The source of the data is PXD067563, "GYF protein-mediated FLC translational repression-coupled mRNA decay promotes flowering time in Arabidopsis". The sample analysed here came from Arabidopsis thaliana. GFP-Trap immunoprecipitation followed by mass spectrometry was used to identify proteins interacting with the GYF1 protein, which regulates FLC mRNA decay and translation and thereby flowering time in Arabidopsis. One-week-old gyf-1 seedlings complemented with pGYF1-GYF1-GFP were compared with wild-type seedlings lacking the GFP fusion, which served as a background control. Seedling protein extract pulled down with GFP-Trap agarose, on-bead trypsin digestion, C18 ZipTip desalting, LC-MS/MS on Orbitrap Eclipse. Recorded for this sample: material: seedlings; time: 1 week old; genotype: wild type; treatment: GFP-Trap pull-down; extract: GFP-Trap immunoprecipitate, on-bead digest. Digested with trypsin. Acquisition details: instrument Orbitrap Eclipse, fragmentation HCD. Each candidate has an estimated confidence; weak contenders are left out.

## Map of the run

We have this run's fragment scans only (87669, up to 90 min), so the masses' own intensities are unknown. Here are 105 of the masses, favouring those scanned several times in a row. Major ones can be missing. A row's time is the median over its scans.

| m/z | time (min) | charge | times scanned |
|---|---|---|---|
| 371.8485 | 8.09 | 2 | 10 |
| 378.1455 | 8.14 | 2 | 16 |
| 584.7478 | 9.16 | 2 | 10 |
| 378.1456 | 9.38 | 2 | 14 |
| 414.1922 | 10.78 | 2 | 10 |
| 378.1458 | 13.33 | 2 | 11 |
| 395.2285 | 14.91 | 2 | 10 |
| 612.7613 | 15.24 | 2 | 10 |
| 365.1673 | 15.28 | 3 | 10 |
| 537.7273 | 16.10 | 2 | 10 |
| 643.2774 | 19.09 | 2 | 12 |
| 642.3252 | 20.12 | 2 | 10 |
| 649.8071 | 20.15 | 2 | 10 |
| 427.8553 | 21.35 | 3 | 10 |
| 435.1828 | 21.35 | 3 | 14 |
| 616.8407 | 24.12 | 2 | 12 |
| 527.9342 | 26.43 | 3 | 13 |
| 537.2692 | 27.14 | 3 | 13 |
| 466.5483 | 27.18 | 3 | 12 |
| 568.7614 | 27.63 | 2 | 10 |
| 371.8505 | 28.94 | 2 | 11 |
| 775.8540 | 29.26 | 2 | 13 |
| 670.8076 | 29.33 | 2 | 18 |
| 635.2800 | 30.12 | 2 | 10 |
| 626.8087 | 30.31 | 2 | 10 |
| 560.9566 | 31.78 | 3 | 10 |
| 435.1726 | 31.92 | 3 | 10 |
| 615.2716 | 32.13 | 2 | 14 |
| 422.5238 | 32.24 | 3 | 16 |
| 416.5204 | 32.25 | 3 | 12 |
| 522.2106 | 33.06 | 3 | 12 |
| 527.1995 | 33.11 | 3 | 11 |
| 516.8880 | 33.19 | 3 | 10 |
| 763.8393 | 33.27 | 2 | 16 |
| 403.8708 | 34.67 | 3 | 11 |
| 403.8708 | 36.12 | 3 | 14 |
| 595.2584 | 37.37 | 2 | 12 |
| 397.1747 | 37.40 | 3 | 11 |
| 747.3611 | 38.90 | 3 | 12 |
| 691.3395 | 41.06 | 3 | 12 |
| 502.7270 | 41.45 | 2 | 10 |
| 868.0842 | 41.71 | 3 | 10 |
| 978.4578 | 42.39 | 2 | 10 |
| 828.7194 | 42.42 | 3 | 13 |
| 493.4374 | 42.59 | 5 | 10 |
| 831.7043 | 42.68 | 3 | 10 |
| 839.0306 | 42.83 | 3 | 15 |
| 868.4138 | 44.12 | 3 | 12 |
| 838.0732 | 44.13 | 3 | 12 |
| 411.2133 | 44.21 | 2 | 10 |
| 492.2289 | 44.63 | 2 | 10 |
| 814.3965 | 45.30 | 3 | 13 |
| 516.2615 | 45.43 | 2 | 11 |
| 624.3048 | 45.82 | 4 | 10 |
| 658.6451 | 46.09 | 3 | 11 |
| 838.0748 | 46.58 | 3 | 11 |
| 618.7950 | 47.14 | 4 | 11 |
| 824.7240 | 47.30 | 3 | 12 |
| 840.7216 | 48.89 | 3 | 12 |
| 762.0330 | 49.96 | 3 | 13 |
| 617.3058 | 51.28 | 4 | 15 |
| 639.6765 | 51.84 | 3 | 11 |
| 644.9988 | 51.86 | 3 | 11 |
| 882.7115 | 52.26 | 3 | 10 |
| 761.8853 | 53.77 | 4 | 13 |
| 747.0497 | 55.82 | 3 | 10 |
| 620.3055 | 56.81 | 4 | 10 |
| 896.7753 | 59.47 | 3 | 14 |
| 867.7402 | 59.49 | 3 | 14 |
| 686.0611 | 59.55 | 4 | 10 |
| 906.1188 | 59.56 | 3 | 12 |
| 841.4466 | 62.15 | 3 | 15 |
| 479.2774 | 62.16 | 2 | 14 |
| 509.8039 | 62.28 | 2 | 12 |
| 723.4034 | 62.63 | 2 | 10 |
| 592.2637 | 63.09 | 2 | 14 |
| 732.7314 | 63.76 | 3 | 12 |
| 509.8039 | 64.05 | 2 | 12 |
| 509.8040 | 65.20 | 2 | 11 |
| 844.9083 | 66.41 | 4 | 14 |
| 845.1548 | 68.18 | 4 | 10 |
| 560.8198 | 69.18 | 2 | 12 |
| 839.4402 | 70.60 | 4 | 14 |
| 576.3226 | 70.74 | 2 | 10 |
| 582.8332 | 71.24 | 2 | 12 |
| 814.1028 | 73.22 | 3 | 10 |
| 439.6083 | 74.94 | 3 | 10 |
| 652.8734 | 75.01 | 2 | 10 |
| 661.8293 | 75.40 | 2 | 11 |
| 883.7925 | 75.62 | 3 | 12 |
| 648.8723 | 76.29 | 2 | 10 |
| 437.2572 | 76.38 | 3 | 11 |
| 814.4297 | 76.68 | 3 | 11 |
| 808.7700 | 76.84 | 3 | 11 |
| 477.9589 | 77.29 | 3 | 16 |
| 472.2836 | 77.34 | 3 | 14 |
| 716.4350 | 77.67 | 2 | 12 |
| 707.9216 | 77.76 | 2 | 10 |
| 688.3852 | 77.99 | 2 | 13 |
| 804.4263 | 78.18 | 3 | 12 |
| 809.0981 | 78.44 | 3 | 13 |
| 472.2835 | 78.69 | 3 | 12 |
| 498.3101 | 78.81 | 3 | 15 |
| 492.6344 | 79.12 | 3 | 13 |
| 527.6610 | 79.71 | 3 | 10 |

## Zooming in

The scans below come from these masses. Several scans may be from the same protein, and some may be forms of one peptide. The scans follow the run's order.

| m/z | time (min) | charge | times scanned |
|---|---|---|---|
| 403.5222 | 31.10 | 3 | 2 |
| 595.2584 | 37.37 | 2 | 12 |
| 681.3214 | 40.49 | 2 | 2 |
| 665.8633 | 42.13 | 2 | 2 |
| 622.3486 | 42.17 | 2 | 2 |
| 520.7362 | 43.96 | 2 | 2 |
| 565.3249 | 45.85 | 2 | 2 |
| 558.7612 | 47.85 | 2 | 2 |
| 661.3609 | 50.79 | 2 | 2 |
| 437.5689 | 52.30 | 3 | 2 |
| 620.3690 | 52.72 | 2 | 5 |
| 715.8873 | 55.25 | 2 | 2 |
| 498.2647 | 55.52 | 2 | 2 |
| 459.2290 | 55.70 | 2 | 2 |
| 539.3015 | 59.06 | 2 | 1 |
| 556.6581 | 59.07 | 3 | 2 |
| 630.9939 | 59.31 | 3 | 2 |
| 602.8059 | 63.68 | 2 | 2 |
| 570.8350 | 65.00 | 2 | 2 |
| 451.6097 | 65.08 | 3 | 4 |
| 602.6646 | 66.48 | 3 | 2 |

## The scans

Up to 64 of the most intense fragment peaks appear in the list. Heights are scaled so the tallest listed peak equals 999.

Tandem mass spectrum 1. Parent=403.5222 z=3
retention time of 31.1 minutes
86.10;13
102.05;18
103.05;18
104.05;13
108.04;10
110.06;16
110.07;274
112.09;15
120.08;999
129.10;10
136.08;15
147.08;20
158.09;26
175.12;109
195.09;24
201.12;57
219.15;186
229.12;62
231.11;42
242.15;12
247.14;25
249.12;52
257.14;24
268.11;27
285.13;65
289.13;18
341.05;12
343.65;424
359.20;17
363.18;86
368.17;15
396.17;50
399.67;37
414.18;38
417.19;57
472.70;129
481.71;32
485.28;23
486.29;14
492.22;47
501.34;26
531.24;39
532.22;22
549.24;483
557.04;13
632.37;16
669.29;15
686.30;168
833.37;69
Possible identities: {"FVEFHGEGMR": "firm, 99%"}
From: Aconitate hydratase 1 (ACO1, Q42560)
Interpreted peaks: 102.05 is immonium E, 104.05 is immonium M, 110.07 is immonium H, 112.09 is immonium R-NH3, 120.08 is immonium F, 158.09 is y1-NH3+, 175.12 is y1+, 195.09 is internal-HG, 201.12 is internal-VE-CO, 219.15 is a2+, 229.12 is internal-VE, 247.14 is b2+, 257.14 is internal-FH-CO, 285.13 is internal-FH, 289.13 is y2-NH3+, 343.65 is y6++, 363.18 is y3+, 396.17 is internal-EFH-H2O, 414.18 is internal-EFH, 417.19 is y7++, 472.70 is y8-H2O++, 481.71 is y8++, 492.22 is y4+, 531.24 is y9++, 532.22 is y5-NH3+, 549.24 is y5+, 686.30 is y6+, 833.37 is y7+

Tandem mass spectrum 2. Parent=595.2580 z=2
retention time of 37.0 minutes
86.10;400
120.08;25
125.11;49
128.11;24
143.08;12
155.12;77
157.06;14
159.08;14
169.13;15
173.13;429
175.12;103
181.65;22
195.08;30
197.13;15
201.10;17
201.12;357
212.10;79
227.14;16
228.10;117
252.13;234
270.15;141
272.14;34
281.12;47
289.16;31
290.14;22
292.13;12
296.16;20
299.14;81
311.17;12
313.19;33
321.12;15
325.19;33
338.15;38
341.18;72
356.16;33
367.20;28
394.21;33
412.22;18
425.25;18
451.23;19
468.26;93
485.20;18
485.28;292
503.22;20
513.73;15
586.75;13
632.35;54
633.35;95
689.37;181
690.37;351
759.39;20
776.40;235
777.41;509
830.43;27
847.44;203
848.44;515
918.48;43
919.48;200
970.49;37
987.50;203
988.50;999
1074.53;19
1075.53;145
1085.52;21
Possible identities: no peptide assigned

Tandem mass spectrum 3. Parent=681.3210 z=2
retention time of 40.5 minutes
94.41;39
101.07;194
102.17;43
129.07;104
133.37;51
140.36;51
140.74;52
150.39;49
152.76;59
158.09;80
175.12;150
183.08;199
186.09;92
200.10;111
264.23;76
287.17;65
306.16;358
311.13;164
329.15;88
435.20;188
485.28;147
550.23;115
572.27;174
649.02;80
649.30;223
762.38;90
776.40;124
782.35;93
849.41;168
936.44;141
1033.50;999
Possible identities: {"EAQPSSIVDEMR": "firm, 99%"}
From: Eukaryotic translation initiation factor 6-2 (EIF6-2, Q9M060)
Interpreted peaks: 101.07 is immonium Q, 158.09 is y1-NH3+, 175.12 is y1+, 183.08 is b2-H2O+, 200.10 is internal-AQ, 306.16 is y2+, 311.13 is b3-H2O+, 329.15 is b3+, 435.20 is y3+, 550.23 is y4+, 572.27 is y10-H2O++, 649.30 is y5+, 762.38 is y6+, 849.41 is y7+, 936.44 is y8+, 1033.50 is y9+

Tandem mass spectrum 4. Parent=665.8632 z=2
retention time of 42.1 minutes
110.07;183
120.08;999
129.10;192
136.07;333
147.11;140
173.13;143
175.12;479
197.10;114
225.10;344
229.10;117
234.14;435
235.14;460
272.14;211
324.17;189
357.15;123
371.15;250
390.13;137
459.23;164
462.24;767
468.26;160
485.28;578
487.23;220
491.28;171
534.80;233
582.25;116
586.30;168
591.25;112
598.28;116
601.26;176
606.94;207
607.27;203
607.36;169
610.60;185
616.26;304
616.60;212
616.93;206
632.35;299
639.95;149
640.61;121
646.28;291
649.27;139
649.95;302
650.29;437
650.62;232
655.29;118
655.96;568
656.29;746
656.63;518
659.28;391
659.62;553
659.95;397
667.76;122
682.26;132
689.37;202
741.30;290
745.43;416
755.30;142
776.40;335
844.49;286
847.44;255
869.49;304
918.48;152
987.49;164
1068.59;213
Possible identities: {"YVSHVLGLPMSK": "firm, 99%"}
From: Xanthine dehydrogenase 1 (XDH1, Q8GUQ8) (or a close relative)
Interpreted peaks: 110.07 is immonium H, 129.10 is y1-H2O+, 136.07 is immonium Y, 147.11 is y1+, 234.14 is y2+, 235.14 is a2+, 324.17 is internal-VSH, 459.23 is a4+, 462.24 is y4+, 487.23 is b4+, 491.28 is y9++, 534.80 is y10++, 586.30 is b5+, 632.35 is y6+, 745.43 is y7+, 844.49 is y8+, 869.49 is b8+, 1068.59 is y10+

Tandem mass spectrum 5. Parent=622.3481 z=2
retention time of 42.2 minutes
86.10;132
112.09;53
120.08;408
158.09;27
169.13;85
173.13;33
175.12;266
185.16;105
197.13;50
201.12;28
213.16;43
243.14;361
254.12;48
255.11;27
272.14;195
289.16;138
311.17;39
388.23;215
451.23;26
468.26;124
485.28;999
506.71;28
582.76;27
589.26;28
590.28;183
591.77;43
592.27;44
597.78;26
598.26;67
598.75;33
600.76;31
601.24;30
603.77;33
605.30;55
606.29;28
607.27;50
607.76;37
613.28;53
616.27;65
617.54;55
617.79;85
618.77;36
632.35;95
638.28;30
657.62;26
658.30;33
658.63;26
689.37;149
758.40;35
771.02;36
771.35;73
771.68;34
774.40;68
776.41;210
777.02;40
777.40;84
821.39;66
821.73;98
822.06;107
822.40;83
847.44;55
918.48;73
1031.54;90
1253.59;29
Possible identities: {"LVSGIALPSGSDK": "good, 90%"}
From: C3H1-type domain-containing protein (AXX17_At5g50850, A0A178UQQ6)
Interpreted peaks: 86.10 is immonium L/I, 185.16 is a2+, 213.16 is b2+, 590.28 is y6+, 774.40 is y8+, 1031.54 is y11+

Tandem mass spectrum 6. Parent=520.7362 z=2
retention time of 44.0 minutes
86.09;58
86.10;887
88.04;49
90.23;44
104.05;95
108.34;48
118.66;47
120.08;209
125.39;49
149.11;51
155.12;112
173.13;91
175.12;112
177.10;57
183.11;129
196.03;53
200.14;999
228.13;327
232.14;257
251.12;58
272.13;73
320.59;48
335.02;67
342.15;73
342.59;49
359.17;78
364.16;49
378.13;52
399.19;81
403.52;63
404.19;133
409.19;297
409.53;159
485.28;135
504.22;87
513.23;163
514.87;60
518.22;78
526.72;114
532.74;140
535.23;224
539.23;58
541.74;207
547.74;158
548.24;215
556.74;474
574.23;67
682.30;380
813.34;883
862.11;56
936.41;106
Possible identities: {"NIMFMGDGR": "firm, 99%"}
From: Pectinesterase/pectinesterase inhibitor 3 (PME3, O49006)
Interpreted peaks: 86.10 is immonium L/I, 88.04 is immonium D, 104.05 is immonium M, 120.08 is immonium F, 175.12 is y1+, 200.14 is a2+, 228.13 is b2+, 232.14 is y2+, 342.15 is b3-NH3+, 359.17 is b3+, 404.19 is y4+, 535.23 is y5+, 682.30 is y6+, 813.34 is y7+

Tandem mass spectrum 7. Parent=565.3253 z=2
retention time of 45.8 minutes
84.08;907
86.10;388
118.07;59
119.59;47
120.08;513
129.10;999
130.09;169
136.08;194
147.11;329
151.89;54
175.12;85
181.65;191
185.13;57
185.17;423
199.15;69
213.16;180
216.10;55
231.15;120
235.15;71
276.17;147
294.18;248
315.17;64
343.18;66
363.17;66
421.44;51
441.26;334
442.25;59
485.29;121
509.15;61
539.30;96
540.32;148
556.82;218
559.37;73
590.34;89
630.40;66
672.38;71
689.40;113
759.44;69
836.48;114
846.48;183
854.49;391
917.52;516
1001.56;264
Possible identities: {"KFTNVVFFK": "firm, 99%"}
From: Thioredoxin H5 (TRX5, Q39241)
Interpreted peaks: 84.08 is immonium K-NH3, 120.08 is immonium F, 129.10 is y1-H2O+, 130.09 is y1-NH3+, 147.11 is y1+, 276.17 is b2+, 294.18 is y2+, 315.17 is internal-TNV, 441.26 is y3+, 540.32 is y4+, 556.82 is precursor-NH3++, 590.34 is b5+, 672.38 is b6-NH3+, 836.48 is b7+, 854.49 is y7+, 1001.56 is y8+
Likely interfering peptide: VIASEALSAIR/2 at m/z 565.33, with 175.12 is y1+, 213.16 is b2+, 559.37 is y5+, 630.40 is y6+, 846.48 is y8+, 917.52 is y9+

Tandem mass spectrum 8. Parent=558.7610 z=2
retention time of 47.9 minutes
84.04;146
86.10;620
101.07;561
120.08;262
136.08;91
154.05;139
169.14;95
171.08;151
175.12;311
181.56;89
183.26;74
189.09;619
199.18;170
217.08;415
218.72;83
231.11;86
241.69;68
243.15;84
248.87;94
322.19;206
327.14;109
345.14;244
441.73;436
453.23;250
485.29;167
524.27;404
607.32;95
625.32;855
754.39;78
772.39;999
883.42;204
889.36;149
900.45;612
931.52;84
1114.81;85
Possible identities: {"SEQFTAMFR": "firm, 99%"}
From: Tubulin beta-7 chain (TUBB7, P29515) (or a close relative)
Interpreted peaks: 84.04 is immonium E-H2O, 101.07 is immonium Q, 120.08 is immonium F, 175.12 is y1+, 189.09 is a2+, 217.08 is b2+, 322.19 is y2+, 327.14 is b3-H2O+, 345.14 is b3+, 441.73 is y7-H2O++, 453.23 is y3+, 524.27 is y4+, 625.32 is y5+, 772.39 is y6+, 883.42 is y7-NH3+, 900.45 is y7+

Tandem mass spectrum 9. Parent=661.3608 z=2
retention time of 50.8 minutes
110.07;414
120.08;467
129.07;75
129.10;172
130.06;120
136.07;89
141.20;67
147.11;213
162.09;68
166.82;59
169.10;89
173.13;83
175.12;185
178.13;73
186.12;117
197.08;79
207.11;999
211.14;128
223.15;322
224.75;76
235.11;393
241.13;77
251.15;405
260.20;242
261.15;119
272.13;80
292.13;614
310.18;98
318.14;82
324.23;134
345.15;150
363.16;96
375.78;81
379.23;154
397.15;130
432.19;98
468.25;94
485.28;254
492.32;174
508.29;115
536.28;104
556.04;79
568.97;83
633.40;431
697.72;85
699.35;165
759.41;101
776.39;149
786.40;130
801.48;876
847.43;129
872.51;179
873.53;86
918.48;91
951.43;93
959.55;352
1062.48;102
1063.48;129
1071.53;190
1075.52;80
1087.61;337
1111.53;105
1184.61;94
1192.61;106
Possible identities: {"SFGASAPAPLLYK": "firm, 99%"}
From: Transketolase-1, chloroplastic (TKL-1, Q8RWV0)
Interpreted peaks: 120.08 is immonium F, 129.07 is internal-GA, 129.10 is y1-H2O+, 136.07 is immonium Y, 147.11 is y1+, 169.10 is internal-AP, 207.11 is a2+, 211.14 is internal-PL, 235.11 is b2+, 292.13 is b3+, 310.18 is y2+, 324.23 is internal-PLL, 345.15 is b4-H2O+, 363.16 is b4+, 379.23 is internal-PAPL, 432.19 is b5-H2O+, 492.32 is internal-PAPLL, 633.40 is y5+, 801.48 is y7+, 959.55 is y9+, 1087.61 is y11+

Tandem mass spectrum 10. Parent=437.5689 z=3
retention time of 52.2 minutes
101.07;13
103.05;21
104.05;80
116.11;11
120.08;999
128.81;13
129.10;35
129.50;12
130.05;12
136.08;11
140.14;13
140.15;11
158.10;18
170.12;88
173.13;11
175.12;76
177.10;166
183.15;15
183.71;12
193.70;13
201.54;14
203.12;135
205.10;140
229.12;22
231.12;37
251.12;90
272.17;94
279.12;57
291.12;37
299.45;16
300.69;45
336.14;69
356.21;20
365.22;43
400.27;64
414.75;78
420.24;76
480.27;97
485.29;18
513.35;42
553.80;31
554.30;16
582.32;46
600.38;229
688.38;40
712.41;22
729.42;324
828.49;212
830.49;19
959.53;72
Possible identities: {"FGFMVESLKPR": "firm, 99%"}
From: Coatomer subunit gamma (At4g34450, Q0WW26)
Interpreted peaks: 104.05 is immonium M, 120.08 is immonium F, 175.12 is y1+, 177.10 is a2+, 203.12 is internal-MV-CO, 205.10 is b2+, 229.12 is internal-VE, 231.12 is internal-MV, 251.12 is internal-FM-CO, 272.17 is y2+, 279.12 is internal-FM, 300.69 is y5++, 336.14 is internal-GFM, 356.21 is y6-H2O++, 365.22 is y6++, 400.27 is y3+, 414.75 is y7++, 480.27 is y8++, 513.35 is y4+, 553.80 is y9++, 582.32 is y10++, 600.38 is y5+, 729.42 is y6+, 828.49 is y7+, 959.53 is y8+

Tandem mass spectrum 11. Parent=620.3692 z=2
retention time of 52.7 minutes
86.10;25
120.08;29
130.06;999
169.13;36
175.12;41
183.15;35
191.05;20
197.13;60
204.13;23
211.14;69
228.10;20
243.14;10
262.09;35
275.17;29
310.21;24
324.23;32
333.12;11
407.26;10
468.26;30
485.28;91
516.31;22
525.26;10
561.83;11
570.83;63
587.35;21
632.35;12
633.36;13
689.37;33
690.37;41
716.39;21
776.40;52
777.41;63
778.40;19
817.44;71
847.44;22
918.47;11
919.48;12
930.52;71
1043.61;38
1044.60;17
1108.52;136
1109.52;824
Possible identities: {"VPLLTEAGAIAGK": "firm, 99%"}
From: Glutaredoxin-C2 (GRXC2, Q9FNE2)
Interpreted peaks: 86.10 is immonium L/I, 169.13 is a2+, 197.13 is b2+, 204.13 is y2+, 275.17 is y3+, 310.21 is b3+, 516.31 is y6+, 561.83 is y12-H2O++, 570.83 is y12++, 587.35 is y7+, 716.39 is y8+, 817.44 is y9+, 930.52 is y10+, 1043.61 is y11+

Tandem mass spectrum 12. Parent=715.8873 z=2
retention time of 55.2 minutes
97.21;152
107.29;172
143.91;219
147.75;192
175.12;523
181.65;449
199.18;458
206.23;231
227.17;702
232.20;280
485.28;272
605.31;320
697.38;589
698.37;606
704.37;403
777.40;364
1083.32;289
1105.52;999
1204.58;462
Possible identities: {"LLVGNTEVGIEMR": "good, 90%"}
From: Xanthine dehydrogenase 1 (XDH1, Q8GUQ8) (or a close relative)
Interpreted peaks: 175.12 is y1+, 199.18 is a2+, 227.17 is b2+, 605.31 is y5+, 704.37 is y6+, 1105.52 is y10+

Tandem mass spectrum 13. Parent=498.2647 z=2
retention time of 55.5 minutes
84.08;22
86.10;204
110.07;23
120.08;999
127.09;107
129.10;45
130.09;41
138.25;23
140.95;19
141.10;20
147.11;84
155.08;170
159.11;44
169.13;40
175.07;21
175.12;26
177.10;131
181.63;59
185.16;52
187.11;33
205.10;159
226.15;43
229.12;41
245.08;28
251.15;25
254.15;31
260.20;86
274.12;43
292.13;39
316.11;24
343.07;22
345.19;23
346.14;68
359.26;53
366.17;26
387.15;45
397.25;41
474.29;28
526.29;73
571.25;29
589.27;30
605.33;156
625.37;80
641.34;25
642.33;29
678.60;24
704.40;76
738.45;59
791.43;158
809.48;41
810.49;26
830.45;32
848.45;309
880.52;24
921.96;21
Possible identities: {"FGSVMDVLK": "firm, 99%"}
From: Threonine synthase 2, chloroplastic (TS2, Q9SSP5)
Interpreted peaks: 84.08 is immonium K-NH3, 86.10 is immonium L/I, 120.08 is immonium F, 129.10 is y1-H2O+, 130.09 is y1-NH3+, 147.11 is y1+, 159.11 is internal-SV-CO, 177.10 is a2+, 187.11 is internal-SV, 205.10 is b2+, 260.20 is y2+, 274.12 is b3-H2O+, 292.13 is b3+, 346.14 is internal-VMD, 359.26 is y3+, 474.29 is y4+, 605.33 is y5+, 704.40 is y6+, 791.43 is y7+, 830.45 is y8-H2O+, 848.45 is y8+
Likely interfering peptide: GPVIDEAALVEHLK/3 at m/z 497.61, with 155.08 is b2+, 254.15 is b3+, 397.25 is y3+, 526.29 is y4+, 625.37 is y5+, 738.45 is y6+, 880.52 is y8+

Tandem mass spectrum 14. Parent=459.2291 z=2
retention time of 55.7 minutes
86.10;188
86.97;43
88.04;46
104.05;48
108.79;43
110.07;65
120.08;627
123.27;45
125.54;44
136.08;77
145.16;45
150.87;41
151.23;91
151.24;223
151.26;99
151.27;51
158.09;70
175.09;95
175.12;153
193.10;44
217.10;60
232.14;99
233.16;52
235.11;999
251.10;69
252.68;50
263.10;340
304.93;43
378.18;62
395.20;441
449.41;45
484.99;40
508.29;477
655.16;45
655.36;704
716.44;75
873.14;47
Possible identities: {"DFFLGYR": "firm, 98%"}
From: Xanthine dehydrogenase 1 (XDH1, Q8GUQ8) (or a close relative)
Interpreted peaks: 86.10 is immonium L/I, 88.04 is a1+, 120.08 is immonium F, 136.08 is immonium Y, 158.09 is y1-NH3+, 175.12 is y1+, 235.11 is a2+, 263.10 is b2+, 378.18 is y3-NH3+, 395.20 is y3+, 508.29 is y4+, 655.36 is y5+

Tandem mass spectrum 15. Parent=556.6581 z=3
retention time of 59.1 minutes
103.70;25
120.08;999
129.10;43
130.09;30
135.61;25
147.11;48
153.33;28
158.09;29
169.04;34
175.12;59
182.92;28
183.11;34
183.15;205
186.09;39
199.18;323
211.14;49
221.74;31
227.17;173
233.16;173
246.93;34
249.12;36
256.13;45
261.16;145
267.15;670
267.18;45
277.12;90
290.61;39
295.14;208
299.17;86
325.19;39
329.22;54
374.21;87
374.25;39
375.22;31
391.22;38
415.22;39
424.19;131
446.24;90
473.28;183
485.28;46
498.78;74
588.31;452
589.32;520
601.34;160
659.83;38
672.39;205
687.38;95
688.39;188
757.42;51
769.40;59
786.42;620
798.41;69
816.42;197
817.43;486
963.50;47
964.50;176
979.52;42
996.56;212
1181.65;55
Possible identities: {"IIFIGQPINAQVAQR": "firm, 99%"}
From: ATP-dependent Clp protease proteolytic subunit 6, chloroplastic (CLPP6, Q9SAA2)
Interpreted peaks: 120.08 is immonium F, 158.09 is y1-NH3+, 175.12 is y1+, 183.15 is internal-PI-CO, 186.09 is internal-GQ, 199.18 is a2+, 211.14 is internal-PI, 227.17 is b2+, 233.16 is internal-IF-CO, 261.16 is internal-IF, 299.17 is internal-IGQ, 325.19 is internal-PIN, 374.21 is y3+, 446.24 is internal-FIGQ, 473.28 is y4+, 498.78 is y9++, 601.34 is y5+, 769.40 is y7-NH3+, 786.42 is y7+, 979.52 is y9-NH3+, 996.56 is y9+, 1181.65 is y11+
Likely interfering peptide: FFEVPTGWK/2 at m/z 555.78, with 147.11 is y1+, 295.14 is b2+, 424.19 is b3+, 588.31 is y5+, 687.38 is y6+, 816.42 is y7+

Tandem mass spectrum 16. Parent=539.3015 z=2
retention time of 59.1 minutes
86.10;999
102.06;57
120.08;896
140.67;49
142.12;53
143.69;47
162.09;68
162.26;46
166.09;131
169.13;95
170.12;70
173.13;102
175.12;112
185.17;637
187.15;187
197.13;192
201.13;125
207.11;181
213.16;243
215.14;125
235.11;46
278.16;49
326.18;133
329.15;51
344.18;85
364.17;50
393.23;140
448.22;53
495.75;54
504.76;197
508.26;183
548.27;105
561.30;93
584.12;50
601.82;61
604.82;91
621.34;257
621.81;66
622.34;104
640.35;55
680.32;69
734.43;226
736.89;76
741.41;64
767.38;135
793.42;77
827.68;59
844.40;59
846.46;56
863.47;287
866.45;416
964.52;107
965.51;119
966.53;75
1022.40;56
Possible identities: {"LTELIDAFR": "firm, 99%"}
From: CDK5RAP1-like protein (At4g36390, Q8H0V1)
Interpreted peaks: 86.10 is immonium L/I, 102.06 is immonium E, 120.08 is immonium F, 175.12 is y1+, 187.15 is a2+, 197.13 is b2-H2O+, 215.14 is b2+, 326.18 is b3-H2O+, 344.18 is b3+, 393.23 is y3+, 508.26 is y4+, 621.34 is y5+, 734.43 is y6+, 846.46 is y7-NH3+, 863.47 is y7+, 964.52 is y8+

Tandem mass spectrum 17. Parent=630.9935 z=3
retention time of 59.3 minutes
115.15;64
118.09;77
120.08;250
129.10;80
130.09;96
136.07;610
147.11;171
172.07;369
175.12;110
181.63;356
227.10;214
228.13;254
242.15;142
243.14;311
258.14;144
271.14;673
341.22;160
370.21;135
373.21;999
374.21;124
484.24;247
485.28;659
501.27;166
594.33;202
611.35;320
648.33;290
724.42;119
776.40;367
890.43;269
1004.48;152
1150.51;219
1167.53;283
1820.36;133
Possible identities: {"NGVVQLIYNNQFQPEK": "firm, 99%"}
From: Peroxiredoxin Q, chloroplastic (PRXQ, Q9LU86)
Interpreted peaks: 120.08 is immonium F, 129.10 is y1-H2O+, 130.09 is y1-NH3+, 136.07 is immonium Y, 147.11 is y1+, 172.07 is b2+, 227.10 is internal-PE, 228.13 is internal-VQ, 242.15 is internal-QL, 243.14 is a3+, 258.14 is y2-H2O+, 271.14 is b3+, 341.22 is internal-VQL, 370.21 is b4+, 373.21 is y3+, 484.24 is y4-NH3+, 501.27 is y4+, 594.33 is b6-NH3+, 611.35 is b6+, 648.33 is y5+, 724.42 is b7+, 776.40 is y6+, 890.43 is y7+, 1004.48 is y8+, 1150.51 is y9-NH3+, 1167.53 is y9+

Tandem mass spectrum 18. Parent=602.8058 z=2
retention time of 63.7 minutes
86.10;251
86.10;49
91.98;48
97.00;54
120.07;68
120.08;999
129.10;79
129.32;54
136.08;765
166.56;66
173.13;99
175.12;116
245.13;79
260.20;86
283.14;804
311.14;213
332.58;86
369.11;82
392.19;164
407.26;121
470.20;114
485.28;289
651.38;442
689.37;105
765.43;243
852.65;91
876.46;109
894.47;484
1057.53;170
Possible identities: {"FYENPFFLK": "firm, 99%"}
From: mitogen-activated protein kinase kinase kinase (AT9943_LOCUS8293, A0A7G2ECS2)
Interpreted peaks: 86.10 is immonium L/I, 120.08 is immonium F, 129.10 is y1-H2O+, 136.08 is immonium Y, 245.13 is internal-PF, 260.20 is y2+, 283.14 is a2+, 311.14 is b2+, 392.19 is internal-PFF, 407.26 is y3+, 651.38 is y5+, 765.43 is y6+, 876.46 is y7-H2O+, 894.47 is y7+, 1057.53 is y8+

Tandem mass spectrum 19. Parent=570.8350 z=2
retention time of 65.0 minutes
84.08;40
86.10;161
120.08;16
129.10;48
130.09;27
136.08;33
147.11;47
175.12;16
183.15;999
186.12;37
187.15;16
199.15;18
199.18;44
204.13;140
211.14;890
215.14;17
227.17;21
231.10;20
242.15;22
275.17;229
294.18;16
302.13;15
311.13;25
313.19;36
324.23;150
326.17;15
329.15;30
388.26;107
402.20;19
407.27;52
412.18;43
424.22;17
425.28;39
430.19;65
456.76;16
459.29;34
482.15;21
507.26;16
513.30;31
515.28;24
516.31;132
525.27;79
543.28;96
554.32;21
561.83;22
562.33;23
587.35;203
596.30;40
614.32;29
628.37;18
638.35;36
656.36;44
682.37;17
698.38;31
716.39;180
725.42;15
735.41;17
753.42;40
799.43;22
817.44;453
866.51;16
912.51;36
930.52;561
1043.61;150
Against scan 11, the neutral mass is about 99.07 Da lighter. Recurring here: that scan's y2+, y3+, y6+, y7+, y8+, y9+, y10+ and y11+. Shifted by that mass: scan 11's b3+ to 211.14 (b2+ here).
Possible identities: {"PLLTEAGAIAGK": "firm, 99%"}
From: Glutaredoxin-C2 (GRXC2, Q9FNE2)
Interpreted peaks: 84.08 is immonium K-NH3, 86.10 is immonium L/I, 129.10 is y1-H2O+, 130.09 is y1-NH3+, 147.11 is y1+, 183.15 is a2+, 186.12 is y2-H2O+, 187.15 is internal-LT-CO, 199.18 is internal-LL-CO, 204.13 is y2+, 211.14 is b2+, 215.14 is internal-LT, 227.17 is internal-LL, 231.10 is internal-TE, 242.15 is internal-GAI, 275.17 is y3+, 302.13 is internal-TEA, 313.19 is internal-AGAI, 324.23 is b3+, 329.15 is internal-EAGA, 388.26 is y4+, 407.27 is b4-H2O+, 425.28 is b4+, 456.76 is y10-H2O++, 459.29 is y5+, 513.30 is y11-H2O++, 516.31 is y6+, 554.32 is b5+, 561.83 is precursor-H2O++, 562.33 is precursor-H2O++ M+1, 587.35 is y7+, 682.37 is b7+, 698.38 is y8-H2O+, 716.39 is y8+, 725.42 is a8+, 735.41 is b8-H2O+, 753.42 is b8+, 799.43 is y9-H2O+, 817.44 is y9+, 866.51 is b9+, 912.51 is y10-H2O+, 930.52 is y10+, 1043.61 is y11+

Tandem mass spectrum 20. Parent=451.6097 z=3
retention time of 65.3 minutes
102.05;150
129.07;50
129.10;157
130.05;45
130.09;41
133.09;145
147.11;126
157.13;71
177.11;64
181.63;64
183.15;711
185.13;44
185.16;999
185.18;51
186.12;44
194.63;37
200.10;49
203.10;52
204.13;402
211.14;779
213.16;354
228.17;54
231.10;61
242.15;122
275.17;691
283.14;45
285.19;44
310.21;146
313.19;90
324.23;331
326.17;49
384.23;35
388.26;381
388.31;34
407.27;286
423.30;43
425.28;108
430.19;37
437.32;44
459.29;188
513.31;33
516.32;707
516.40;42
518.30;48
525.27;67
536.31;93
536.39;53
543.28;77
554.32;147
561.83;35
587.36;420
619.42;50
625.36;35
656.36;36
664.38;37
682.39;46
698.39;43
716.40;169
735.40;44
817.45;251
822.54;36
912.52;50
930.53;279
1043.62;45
Compared with scan 11, this peptide measures about 113.08 Da heavier. The peaks in common include scan 11's y2+, y3+, y6+, y7+, y8+, y9+, y10+ and y11+. Shifted by that mass: scan 11's b2+ to 310.21 (b3+ here), b3+ to 423.30 (b4+ here).
Possible identities: {"LVPLLTEAGAIAGK": "firm, 99%"}
From: Glutaredoxin-C2 (GRXC2, Q9FNE2)
Interpreted peaks: 102.05 is immonium E, 129.07 is internal-AG, 129.10 is y1-H2O+, 130.09 is y1-NH3+, 147.11 is y1+, 183.15 is internal-PL-CO, 185.16 is a2+, 186.12 is y2-H2O+, 194.63 is y4++, 200.10 is internal-AGA, 203.10 is internal-TE-CO, 204.13 is y2+, 211.14 is internal-PL, 213.16 is b2+, 231.10 is internal-TE, 242.15 is internal-GAI, 275.17 is y3+, 310.21 is b3+, 313.19 is internal-AGAI, 324.23 is internal-PLL, 388.26 is y4+, 423.30 is b4+, 425.28 is internal-PLLT, 459.29 is y5+, 513.31 is y11-H2O++, 516.32 is y6+, 536.39 is b5+, 554.32 is internal-PLLTE, 561.83 is y12-H2O++, 587.36 is y7+, 619.42 is b6-H2O+, 625.36 is internal-PLLTEA, 698.39 is y8-H2O+, 716.40 is y8+, 817.45 is y9+, 912.52 is y10-H2O+, 930.53 is y10+, 1043.62 is y11+

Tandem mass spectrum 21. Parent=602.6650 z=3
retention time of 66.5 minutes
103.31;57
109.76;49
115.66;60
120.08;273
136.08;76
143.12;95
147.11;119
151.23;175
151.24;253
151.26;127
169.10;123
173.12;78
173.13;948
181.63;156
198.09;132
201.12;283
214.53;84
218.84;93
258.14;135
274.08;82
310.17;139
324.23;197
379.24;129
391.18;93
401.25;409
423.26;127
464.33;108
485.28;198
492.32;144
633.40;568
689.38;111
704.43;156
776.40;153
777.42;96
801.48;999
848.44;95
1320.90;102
Against scan 9, the neutral mass is about 484.27 Da heavier. Shared peaks include scan 9's y1+, y2+, y5+ and y7+.
Possible identities: {"SIGINSFGASAPAPLLYK": "firm, 99%"}
From: Transketolase-1, chloroplastic (TKL-1, Q8RWV0)
Interpreted peaks: 120.08 is immonium F, 136.08 is immonium Y, 147.11 is y1+, 169.10 is internal-AP, 173.13 is a2+, 201.12 is b2+, 258.14 is b3+, 310.17 is y2+, 324.23 is internal-PLL, 379.24 is internal-PAPL, 401.25 is y7++, 423.26 is y3+, 492.32 is internal-PAPLL, 633.40 is y5+, 704.43 is y6+, 801.48 is y7+

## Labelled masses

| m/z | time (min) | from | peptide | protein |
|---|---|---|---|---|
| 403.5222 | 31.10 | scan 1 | FVEFHGEGMR | ACO1 |
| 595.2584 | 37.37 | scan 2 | not assigned | - |
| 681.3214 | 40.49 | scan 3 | EAQPSSIVDEMR | EIF6-2 |
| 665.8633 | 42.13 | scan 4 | YVSHVLGLPMSK | XDH1 (or a close relative) |
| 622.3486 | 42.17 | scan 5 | LVSGIALPSGSDK | C3H1-type domain-containing protein (A0A178UQQ6) |
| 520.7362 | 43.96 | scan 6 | NIMFMGDGR | PME3 |
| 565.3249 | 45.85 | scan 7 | KFTNVVFFK | TRX5 |
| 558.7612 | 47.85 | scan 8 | SEQFTAMFR | TUBB7 (or a close relative) |
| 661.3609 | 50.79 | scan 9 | SFGASAPAPLLYK | TKL-1 |
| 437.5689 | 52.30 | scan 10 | FGFMVESLKPR | At4g34450 |
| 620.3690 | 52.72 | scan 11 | VPLLTEAGAIAGK | GRXC2 |
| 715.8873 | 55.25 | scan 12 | LLVGNTEVGIEMR | XDH1 (or a close relative) |
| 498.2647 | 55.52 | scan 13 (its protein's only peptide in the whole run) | FGSVMDVLK | TS2 (rests on one peptide) |
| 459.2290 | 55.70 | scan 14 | DFFLGYR | XDH1 (or a close relative) |
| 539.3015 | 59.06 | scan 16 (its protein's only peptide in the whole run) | LTELIDAFR | At4g36390 (rests on one peptide) |
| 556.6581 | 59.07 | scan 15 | IIFIGQPINAQVAQR | CLPP6 |
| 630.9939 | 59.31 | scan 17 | NGVVQLIYNNQFQPEK | PRXQ |
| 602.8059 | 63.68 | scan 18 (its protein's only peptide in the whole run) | FYENPFFLK | mitogen-activated protein kinase kinase kinase (A0A7G2ECS2) (rests on one peptide) |
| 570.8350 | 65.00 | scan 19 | PLLTEAGAIAGK | GRXC2 |
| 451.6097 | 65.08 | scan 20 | LVPLLTEAGAIAGK | GRXC2 |
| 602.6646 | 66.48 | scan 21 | SIGINSFGASAPAPLLYK | TKL-1 |

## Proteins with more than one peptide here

- Scans 4, 12 and 14: 3 peptides of Xanthine dehydrogenase 1 (XDH1, Q8GUQ8). These scans cover residues 285-297, 416-422 and 804-815 of its 1361 residues. Each could also come from a close relative.
- Scans 9 and 21: 2 peptides of Transketolase-1, chloroplastic (TKL-1, Q8RWV0). These scans cover residues 707-724 of its 741 residues.
- Scans 11, 19 and 20: 3 peptides of Glutaredoxin-C2 (GRXC2, Q9FNE2). These scans cover residues 92-105 of its 111 residues.